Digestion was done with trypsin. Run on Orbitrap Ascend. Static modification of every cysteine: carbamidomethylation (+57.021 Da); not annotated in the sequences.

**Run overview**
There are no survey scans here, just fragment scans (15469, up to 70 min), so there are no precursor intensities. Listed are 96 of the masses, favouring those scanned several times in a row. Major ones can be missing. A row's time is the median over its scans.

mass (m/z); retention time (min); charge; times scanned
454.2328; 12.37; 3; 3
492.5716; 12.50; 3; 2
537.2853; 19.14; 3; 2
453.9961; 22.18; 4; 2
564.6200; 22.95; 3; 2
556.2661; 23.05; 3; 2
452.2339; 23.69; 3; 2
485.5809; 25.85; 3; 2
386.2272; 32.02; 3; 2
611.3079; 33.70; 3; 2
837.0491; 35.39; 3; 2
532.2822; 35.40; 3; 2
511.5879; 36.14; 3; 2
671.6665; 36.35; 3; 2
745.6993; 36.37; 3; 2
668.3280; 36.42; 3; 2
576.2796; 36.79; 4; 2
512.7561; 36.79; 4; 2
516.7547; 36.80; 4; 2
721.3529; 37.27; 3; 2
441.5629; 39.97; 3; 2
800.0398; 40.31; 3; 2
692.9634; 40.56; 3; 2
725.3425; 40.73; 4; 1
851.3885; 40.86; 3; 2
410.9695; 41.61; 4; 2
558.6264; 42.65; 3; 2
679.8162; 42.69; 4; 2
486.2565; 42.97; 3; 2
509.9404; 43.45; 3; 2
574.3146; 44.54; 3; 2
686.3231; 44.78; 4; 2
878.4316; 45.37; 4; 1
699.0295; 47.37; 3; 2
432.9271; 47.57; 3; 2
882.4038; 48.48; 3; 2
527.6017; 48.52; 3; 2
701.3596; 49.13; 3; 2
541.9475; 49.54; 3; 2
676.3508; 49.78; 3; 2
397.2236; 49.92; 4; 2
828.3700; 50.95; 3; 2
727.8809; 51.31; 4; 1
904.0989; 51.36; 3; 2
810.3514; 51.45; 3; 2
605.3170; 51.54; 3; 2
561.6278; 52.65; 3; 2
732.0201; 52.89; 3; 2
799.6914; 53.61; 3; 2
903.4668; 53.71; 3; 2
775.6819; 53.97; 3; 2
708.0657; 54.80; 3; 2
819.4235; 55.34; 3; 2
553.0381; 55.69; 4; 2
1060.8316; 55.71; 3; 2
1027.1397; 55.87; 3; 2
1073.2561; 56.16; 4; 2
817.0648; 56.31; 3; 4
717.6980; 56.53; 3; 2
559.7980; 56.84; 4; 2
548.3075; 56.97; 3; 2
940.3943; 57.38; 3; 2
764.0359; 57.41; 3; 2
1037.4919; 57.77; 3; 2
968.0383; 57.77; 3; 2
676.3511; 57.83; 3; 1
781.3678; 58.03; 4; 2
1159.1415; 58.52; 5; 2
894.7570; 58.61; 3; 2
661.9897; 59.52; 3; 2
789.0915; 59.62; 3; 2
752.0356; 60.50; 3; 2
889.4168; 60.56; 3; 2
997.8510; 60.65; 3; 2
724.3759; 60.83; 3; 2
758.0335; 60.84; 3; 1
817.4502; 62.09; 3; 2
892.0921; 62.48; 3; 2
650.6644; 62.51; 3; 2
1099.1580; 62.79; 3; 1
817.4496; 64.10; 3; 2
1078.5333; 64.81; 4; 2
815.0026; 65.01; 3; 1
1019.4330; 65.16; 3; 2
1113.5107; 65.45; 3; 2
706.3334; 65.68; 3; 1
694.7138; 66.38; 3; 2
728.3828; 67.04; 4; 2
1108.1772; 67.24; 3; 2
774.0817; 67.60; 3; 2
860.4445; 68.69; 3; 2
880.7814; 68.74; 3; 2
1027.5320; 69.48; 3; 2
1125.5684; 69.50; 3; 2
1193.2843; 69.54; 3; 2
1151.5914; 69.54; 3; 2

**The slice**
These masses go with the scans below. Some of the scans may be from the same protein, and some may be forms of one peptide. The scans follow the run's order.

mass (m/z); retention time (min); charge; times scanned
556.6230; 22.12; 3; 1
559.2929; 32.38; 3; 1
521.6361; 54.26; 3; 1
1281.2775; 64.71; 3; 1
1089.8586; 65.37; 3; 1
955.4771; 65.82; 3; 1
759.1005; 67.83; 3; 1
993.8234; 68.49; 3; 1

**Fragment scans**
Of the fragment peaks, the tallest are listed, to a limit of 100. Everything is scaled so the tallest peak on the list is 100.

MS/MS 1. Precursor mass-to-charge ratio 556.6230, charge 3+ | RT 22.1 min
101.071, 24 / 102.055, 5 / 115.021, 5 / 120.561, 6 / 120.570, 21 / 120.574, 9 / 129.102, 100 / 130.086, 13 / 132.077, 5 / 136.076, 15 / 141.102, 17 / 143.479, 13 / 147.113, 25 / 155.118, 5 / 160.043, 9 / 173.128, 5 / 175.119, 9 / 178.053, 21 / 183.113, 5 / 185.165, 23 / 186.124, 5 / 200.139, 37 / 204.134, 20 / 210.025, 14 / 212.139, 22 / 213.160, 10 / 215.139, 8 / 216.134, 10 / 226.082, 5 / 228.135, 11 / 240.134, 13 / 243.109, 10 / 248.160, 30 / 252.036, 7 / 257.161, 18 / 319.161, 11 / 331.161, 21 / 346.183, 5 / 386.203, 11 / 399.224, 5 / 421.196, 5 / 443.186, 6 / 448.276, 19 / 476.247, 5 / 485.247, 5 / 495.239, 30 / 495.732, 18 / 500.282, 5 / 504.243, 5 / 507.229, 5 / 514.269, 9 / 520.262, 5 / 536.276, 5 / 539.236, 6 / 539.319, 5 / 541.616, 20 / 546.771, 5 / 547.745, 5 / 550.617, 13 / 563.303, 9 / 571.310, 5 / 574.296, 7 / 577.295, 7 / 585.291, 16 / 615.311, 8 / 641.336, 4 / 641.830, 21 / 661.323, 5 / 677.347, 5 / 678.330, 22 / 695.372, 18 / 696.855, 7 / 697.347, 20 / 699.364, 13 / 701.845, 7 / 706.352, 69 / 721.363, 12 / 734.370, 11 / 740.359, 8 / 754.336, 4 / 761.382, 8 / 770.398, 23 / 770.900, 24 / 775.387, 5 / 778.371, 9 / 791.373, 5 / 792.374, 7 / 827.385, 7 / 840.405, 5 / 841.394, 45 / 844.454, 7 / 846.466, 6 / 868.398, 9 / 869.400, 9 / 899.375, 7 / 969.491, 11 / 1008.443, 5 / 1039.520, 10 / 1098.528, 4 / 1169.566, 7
Peak identities: y1+ +K at 147.113 | y2+ +T at 248.160 | y4+ +LS at 448.276 | y5+ +D at 563.303 | y6+ +N(+0.98) at 678.330 | y7+ +Y at 841.394 | y7++ at 421.196 | b13++ at 761.382 | y1-H2O+ at 129.102 | y1-NH3+ at 130.086 | y13-NH3++ at 775.387 | b2-H2O++ at 120.574 | b6-NH3+ at 697.347 | b12-H2O++ at 701.845 | precursor-H2O+++ at 550.617 | imm Y at 136.076
Peptide matches:
1. TRDLDLIYN(+0.98)DLSTK: medium

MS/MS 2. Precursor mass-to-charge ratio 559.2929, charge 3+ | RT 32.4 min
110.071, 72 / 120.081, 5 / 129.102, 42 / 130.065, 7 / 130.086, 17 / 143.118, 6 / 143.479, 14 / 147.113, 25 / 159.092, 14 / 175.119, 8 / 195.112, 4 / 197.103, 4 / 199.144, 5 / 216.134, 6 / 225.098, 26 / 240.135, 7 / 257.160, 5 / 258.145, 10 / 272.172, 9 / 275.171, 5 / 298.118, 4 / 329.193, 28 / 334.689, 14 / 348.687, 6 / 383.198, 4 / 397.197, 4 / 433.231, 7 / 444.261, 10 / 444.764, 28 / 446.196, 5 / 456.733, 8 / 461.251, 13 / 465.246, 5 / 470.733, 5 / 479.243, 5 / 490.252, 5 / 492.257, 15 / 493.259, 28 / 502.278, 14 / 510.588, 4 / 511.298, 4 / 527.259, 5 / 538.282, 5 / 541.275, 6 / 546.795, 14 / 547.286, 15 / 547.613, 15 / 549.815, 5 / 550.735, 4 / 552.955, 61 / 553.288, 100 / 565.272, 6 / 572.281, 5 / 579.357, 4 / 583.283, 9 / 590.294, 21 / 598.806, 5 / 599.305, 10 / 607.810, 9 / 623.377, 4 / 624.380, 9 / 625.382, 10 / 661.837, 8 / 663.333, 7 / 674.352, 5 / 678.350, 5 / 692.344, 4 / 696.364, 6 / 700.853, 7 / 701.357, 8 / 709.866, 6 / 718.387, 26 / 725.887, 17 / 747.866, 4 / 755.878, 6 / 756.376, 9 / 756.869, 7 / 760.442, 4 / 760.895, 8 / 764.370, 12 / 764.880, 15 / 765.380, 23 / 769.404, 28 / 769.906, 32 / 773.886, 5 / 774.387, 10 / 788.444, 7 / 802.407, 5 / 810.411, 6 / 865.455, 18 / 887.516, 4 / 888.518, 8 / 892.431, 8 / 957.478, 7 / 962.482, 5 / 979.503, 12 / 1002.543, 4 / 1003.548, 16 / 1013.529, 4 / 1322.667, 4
Peak identities: y1+ +K at 147.113 | y6+ at 696.364 | y6++ at 348.687 | y7+ +N at 810.411 | y12++ at 674.352 | b5+ at 538.282 | b8+ +VID at 865.455 | b9+ +N at 979.503 | y1-H2O+ at 129.102 | y1-NH3+ at 130.086 | y6-H2O+ at 678.350 | y7-NH3++ at 397.197 | b9-NH3+ at 962.482 | precursor-H2O+++ at 552.955 | precursor-NH3+++ at 553.288
Peptide matches:
1. ETPPIVIDNGSYEIK at M+1: very low
2. KSESQITIQGNTNQK: very low
Different peptides fit this precursor.

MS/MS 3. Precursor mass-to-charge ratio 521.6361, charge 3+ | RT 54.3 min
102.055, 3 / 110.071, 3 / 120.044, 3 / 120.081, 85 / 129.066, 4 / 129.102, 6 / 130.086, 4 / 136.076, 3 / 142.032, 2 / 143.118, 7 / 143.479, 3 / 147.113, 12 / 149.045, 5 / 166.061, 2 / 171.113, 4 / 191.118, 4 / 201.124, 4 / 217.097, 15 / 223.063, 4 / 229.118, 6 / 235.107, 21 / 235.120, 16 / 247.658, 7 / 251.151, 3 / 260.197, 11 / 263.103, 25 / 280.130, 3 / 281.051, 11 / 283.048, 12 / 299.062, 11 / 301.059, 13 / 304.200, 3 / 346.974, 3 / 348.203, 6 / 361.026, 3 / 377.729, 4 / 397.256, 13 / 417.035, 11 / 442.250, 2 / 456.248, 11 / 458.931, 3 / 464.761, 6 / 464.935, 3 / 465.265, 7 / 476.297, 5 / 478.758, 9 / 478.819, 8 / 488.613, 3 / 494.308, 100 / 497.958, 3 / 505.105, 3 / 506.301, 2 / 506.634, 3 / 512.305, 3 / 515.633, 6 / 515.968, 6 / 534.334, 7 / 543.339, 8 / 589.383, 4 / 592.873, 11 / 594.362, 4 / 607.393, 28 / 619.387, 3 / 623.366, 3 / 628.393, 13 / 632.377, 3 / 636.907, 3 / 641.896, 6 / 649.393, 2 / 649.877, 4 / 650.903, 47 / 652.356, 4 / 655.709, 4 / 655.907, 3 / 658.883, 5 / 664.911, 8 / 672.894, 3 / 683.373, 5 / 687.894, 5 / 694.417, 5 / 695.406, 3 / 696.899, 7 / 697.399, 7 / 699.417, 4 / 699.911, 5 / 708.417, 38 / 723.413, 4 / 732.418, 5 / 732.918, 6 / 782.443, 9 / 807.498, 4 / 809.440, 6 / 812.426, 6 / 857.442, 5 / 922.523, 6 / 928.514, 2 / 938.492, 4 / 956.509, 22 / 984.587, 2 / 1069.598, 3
Peak identities: y1+ +K at 147.113 | y2+ +I at 260.197 | y5+ +SFL at 607.393 | y5++ at 304.200 | y6+ +S at 694.417 | y7+ +L at 807.498 | b8+ at 956.509 | b8++ at 478.758 | b11++ +SFL at 652.356 | y1-H2O+ at 129.102 | y1-NH3+ at 130.086 | b8-H2O+ at 938.492 | a8+ at 928.514 | precursor-H2O+++ at 515.633 | imm F at 120.081 | imm Y at 136.076 | precursor-H2O+++ isotope at 515.968
Peptide matches:
1. TYTKVYLSSFLIK: medium

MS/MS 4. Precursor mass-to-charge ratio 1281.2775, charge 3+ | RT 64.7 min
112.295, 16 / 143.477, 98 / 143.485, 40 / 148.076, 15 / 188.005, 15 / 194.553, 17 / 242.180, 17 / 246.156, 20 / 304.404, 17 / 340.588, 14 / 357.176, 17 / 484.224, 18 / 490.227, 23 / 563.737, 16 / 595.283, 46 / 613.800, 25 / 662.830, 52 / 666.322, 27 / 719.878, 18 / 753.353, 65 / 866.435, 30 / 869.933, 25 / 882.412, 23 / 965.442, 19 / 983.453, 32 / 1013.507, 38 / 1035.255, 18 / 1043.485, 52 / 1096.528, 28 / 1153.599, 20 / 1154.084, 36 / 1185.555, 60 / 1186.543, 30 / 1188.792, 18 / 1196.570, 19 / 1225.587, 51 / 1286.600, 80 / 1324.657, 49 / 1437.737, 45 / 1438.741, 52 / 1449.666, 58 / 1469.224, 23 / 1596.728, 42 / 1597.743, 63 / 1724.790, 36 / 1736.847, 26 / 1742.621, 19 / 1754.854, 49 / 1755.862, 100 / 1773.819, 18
Peak identities: y2+ +AR at 246.156 | y5+ +GYE at 595.283 | y6+ +A at 666.322 | y7+ +S at 753.353 | y8+ +L at 866.435 | y9+ +F at 1013.507 | y11+ +GD at 1185.555 | y12+ +T at 1286.600 | y13+ +Y at 1449.666 | y14+ +F at 1596.728 | y15+ +Q at 1724.790 | y18++ +PTY at 1043.485 | b8+ at 882.412 | b9+ +T at 983.453 | b11+ +LE at 1225.587 | b12+ +V at 1324.657 | b12++ at 662.830 | b13+ +L at 1437.737 | b16+ +STE at 1754.854 | b9-H2O+ at 965.442 | b16-H2O+ at 1736.847 | int(PTYQ) at 490.227 | b13+ isotope at 1438.741 | y14+ isotope at 1597.743 | b16+ isotope at 1755.862
Peptide matches:
1. AFHPDSNITLEVLSTEPTYQFYTGDFLSAGYEAR at M+2: high

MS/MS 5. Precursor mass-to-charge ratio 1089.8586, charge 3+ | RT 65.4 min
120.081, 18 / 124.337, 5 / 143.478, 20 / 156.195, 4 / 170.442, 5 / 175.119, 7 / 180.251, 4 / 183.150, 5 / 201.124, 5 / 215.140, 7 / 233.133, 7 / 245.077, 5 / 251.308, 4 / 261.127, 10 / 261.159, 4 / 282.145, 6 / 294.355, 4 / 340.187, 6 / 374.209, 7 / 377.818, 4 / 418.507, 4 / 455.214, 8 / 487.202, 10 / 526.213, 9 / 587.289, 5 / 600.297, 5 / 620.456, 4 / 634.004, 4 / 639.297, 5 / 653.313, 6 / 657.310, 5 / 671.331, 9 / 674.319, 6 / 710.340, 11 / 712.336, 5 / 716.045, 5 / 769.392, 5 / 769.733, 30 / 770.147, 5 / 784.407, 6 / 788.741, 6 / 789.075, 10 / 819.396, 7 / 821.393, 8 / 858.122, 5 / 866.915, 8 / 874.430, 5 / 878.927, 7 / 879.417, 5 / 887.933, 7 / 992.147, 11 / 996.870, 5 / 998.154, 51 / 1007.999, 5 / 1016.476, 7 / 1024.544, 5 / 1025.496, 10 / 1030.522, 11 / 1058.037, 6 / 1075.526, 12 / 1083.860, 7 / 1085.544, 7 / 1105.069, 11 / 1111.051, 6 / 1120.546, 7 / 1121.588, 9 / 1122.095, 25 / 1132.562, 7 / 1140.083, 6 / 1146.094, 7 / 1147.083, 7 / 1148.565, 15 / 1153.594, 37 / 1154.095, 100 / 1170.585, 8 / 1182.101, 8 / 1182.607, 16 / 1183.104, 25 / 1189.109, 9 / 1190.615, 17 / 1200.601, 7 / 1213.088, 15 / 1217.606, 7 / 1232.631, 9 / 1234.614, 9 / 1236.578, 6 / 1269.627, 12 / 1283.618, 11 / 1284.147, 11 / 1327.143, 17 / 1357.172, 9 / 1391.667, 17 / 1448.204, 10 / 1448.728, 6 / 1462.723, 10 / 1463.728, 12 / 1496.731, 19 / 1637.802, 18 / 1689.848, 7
Peak identities: y1+ +R at 175.119 | y11+ at 1120.546 | y12+ +Y at 1283.618 | y16+ at 1637.802 | y16++ at 819.396 | y17++ +H at 887.933 | y19++ +QF at 1025.496 | y21++ +FV at 1148.565 | y22++ +E at 1213.088 | y23++ +L at 1269.627 | y24++ +D at 1327.143 | y25++ +E at 1391.667 | y26++ +L at 1448.204 | y27++ +P at 1496.731 | y27+++ at 998.154 | y17-H2O++ at 878.927 | y17-NH3++ at 879.417 | b7-H2O+ at 712.336 | b11-H2O+ at 1200.601 | precursor-H2O+++ at 1083.860 | int(PLE) at 340.187 | int(PLED) at 455.214 | int(EDLE) at 487.202 | imm F at 120.081
Peptide matches:
1. AGFPLEDLEFVQFHPSGIYGSGCLITEGAR: fairly high

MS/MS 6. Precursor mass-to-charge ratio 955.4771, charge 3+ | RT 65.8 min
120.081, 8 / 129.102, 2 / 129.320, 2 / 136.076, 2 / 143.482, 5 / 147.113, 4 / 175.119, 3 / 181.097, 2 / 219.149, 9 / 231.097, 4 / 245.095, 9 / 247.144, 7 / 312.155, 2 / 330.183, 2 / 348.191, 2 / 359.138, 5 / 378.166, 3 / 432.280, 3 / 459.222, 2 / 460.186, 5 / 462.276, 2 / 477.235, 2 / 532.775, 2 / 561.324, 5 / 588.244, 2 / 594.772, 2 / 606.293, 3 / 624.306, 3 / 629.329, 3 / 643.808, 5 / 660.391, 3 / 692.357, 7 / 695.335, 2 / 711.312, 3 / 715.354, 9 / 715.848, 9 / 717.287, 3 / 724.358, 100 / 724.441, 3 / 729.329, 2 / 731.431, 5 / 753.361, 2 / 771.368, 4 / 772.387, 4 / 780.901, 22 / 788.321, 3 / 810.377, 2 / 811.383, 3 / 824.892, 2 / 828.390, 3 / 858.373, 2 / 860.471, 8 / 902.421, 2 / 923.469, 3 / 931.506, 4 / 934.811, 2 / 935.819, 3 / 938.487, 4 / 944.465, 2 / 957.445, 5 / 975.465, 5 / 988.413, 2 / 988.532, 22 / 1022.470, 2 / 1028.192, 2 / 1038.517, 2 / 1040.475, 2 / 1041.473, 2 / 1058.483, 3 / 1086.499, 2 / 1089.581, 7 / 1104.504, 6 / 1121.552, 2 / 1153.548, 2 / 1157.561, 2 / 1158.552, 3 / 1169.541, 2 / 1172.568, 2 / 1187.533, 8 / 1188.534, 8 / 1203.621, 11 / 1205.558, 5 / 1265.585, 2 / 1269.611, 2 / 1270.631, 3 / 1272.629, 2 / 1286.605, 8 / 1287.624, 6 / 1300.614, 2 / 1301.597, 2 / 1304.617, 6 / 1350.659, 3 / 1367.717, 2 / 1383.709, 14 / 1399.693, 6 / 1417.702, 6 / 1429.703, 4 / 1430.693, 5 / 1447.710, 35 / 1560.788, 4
Peak identities: y1+ +K at 147.113 | y4+ +TAL at 432.280 | y5+ +E at 561.324 | y6+ +V at 660.391 | y7+ +A at 731.431 | y8+ +E at 860.471 | y9+ +A at 931.506 | y10+ +G at 988.532 | y11+ +T at 1089.581 | y12+ +N at 1203.621 | y13+ +M(+15.99) at 1350.659 | y14+ +P at 1447.710 | y14++ at 724.358 | y15+ +L at 1560.788 | y15++ at 780.901 | b2+ +FV at 247.144 | b3+ +T at 348.191 | b4+ +E at 477.235 | b5+ +F at 624.306 | b6+ +F at 771.368 | b7+ +G at 828.390 | b8+ +F at 975.465 | b9+ +E at 1104.504 | b10+ +T at 1205.558 | b11+ +V at 1304.617 | b12+ +L at 1417.702 | y1-H2O+ at 129.102 | y14-CH4SO+ at 1383.709 | y14-H2O+ at 1429.703 | y14-NH3+ at 1430.693 | y14-CH4SO++ at 692.357 | y14-H2O++ at 715.354 | y14-NH3++ at 715.848 | y15-NH3++ at 772.387 | y20-H2O++ at 1038.517 | b3-H2O+ at 330.183 | b4-H2O+ at 459.222 | b5-H2O+ at 606.293 | b6-H2O+ at 753.361 | b7-H2O+ at 810.377 | b8-H2O+ at 957.445 | b9-H2O+ at 1086.499 | b10-H2O+ at 1187.533 | b11-H2O+ at 1286.605 | b12-H2O+ at 1399.693 | a2+ at 219.149 | int(TE) at 231.097 | int(PM(+15.99)) at 245.095 | int(PM(+15.99)N) at 359.138 | int(TEF) at 378.166 | int(PM(+15.99)NT) at 460.186 | int(PM(+15.99)NTGA) at 588.244 | imm F at 120.081 | b10-H2O+ isotope at 1188.534
Peptide matches:
1. FVTEFFGFETVLPM(+15.99)NTGAEAVETALK: high

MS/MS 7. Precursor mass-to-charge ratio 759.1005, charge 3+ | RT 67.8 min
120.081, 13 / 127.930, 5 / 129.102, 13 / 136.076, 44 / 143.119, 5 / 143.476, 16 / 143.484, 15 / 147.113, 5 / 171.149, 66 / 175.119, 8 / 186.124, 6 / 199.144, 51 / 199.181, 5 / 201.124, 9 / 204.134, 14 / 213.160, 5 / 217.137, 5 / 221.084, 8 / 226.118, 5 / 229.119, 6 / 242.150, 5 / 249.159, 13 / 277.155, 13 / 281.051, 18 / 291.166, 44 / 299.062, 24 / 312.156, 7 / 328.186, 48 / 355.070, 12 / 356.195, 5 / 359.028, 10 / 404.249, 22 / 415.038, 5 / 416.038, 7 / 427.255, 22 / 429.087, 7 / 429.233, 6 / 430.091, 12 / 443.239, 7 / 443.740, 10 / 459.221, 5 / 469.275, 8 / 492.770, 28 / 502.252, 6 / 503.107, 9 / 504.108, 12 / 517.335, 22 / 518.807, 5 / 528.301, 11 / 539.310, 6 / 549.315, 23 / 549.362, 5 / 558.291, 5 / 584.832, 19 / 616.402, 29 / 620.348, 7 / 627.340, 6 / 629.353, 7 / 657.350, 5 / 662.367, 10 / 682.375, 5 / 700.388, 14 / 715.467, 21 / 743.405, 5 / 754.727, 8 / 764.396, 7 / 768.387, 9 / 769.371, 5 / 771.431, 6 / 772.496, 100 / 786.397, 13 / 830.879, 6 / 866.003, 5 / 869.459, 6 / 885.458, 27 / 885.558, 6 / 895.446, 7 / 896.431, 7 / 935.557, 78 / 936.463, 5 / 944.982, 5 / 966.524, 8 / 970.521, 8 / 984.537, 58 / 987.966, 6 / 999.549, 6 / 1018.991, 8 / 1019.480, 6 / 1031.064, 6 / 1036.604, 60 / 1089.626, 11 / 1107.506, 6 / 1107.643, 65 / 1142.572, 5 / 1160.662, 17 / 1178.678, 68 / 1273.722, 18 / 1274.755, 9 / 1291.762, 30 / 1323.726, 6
Peak identities: y1+ +K at 147.113 | y2+ +G at 204.134 | y3+ +S at 291.166 | y4+ +L at 404.249 | y5+ +L at 517.335 | y6+ +V at 616.402 | y7+ +V at 715.467 | y8+ +G at 772.496 | y9+ +Y at 935.557 | y10+ +T at 1036.604 | y10++ at 518.807 | y11+ +A at 1107.643 | y12+ +A at 1178.678 | y13+ +L at 1291.762 | b2+ +VV at 199.144 | b3+ +E at 328.186 | b4+ +V at 427.255 | b5+ +T at 528.301 | b6+ +T at 629.353 | b7+ +A at 700.388 | b8+ +A at 771.431 | b10+ +NV at 984.537 | y1-H2O+ at 129.102 | y2-H2O+ at 186.124 | y11-H2O+ at 1089.626 | y12-H2O+ at 1160.662 | b7-H2O+ at 682.375 | b10-H2O+ at 966.524 | b14-NH3+ at 1323.726 | a2+ at 171.149 | int(VT) at 201.124 | int(VL) at 213.160 | int(VE) at 229.119 | int(AANV) at 356.195 | int(VEVT) at 429.233 | imm Y at 136.076
Peptide matches:
1. VVEVTTAANVLAATYGVVLLSGK: high

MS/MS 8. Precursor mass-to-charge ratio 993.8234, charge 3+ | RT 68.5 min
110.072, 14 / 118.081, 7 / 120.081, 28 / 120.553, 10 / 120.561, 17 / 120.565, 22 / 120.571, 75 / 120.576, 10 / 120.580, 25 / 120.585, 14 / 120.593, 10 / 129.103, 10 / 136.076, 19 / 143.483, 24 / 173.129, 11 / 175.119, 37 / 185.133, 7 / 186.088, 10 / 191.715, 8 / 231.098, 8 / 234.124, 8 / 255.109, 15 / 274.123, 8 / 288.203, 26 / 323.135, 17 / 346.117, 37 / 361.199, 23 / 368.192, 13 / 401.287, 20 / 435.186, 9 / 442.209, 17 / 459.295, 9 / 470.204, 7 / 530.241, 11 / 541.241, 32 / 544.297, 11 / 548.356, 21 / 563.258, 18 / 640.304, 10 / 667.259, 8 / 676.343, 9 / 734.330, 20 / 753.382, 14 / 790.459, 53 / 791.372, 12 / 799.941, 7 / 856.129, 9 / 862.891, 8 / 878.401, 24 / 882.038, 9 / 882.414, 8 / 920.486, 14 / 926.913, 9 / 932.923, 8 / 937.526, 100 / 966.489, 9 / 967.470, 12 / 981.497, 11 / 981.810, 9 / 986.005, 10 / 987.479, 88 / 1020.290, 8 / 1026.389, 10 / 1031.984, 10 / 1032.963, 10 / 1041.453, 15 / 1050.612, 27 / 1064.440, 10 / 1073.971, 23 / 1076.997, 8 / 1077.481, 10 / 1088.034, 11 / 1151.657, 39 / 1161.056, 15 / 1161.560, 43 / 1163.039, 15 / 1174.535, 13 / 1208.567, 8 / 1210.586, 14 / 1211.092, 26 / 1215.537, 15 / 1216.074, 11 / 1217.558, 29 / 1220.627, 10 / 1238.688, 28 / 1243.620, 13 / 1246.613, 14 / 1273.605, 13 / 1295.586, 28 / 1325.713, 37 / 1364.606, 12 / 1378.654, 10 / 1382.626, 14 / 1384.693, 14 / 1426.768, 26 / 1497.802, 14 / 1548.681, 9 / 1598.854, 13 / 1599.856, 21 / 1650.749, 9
Peak identities: y1+ +R at 175.119 | y2+ +L at 288.203 | y3+ +L at 401.287 | y4+ +F at 548.356 | y6+ +NQ at 790.459 | y7+ +F at 937.526 | y8+ +L at 1050.612 | y9+ +T at 1151.657 | y10+ +S at 1238.688 | y11+ +S at 1325.713 | y12+ +T at 1426.768 | y13+ +A at 1497.802 | y14+ +T at 1598.854 | b2+ +GQ at 186.088 | b3+ +C at 346.117 | b5+ +IA at 530.241 | b7+ +GF at 734.330 | b10+ +DNT at 1064.440 | b13-NH3+ at 1364.606 | imm F at 120.081 | y14+ isotope at 1599.856
Peptide matches:
1. GQCIAGFDNTGFITATSSTLFNQFLLR: high

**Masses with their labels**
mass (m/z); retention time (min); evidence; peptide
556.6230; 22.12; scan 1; TRDLDLIYN(+0.98)DLSTK (uncertain)
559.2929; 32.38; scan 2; ETPPIVIDNGSYEIK at M+1 (only a guess)
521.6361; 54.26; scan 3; TYTKVYLSSFLIK (uncertain)
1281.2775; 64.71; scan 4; AFHPDSNITLEVLSTEPTYQFYTGDFLSAGYEAR at M+2
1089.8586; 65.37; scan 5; AGFPLEDLEFVQFHPSGIYGSGCLITEGAR
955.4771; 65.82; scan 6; FVTEFFGFETVLPM(+15.99)NTGAEAVETALK
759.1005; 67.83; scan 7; VVEVTTAANVLAATYGVVLLSGK
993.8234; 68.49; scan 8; GQCIAGFDNTGFITATSSTLFNQFLLR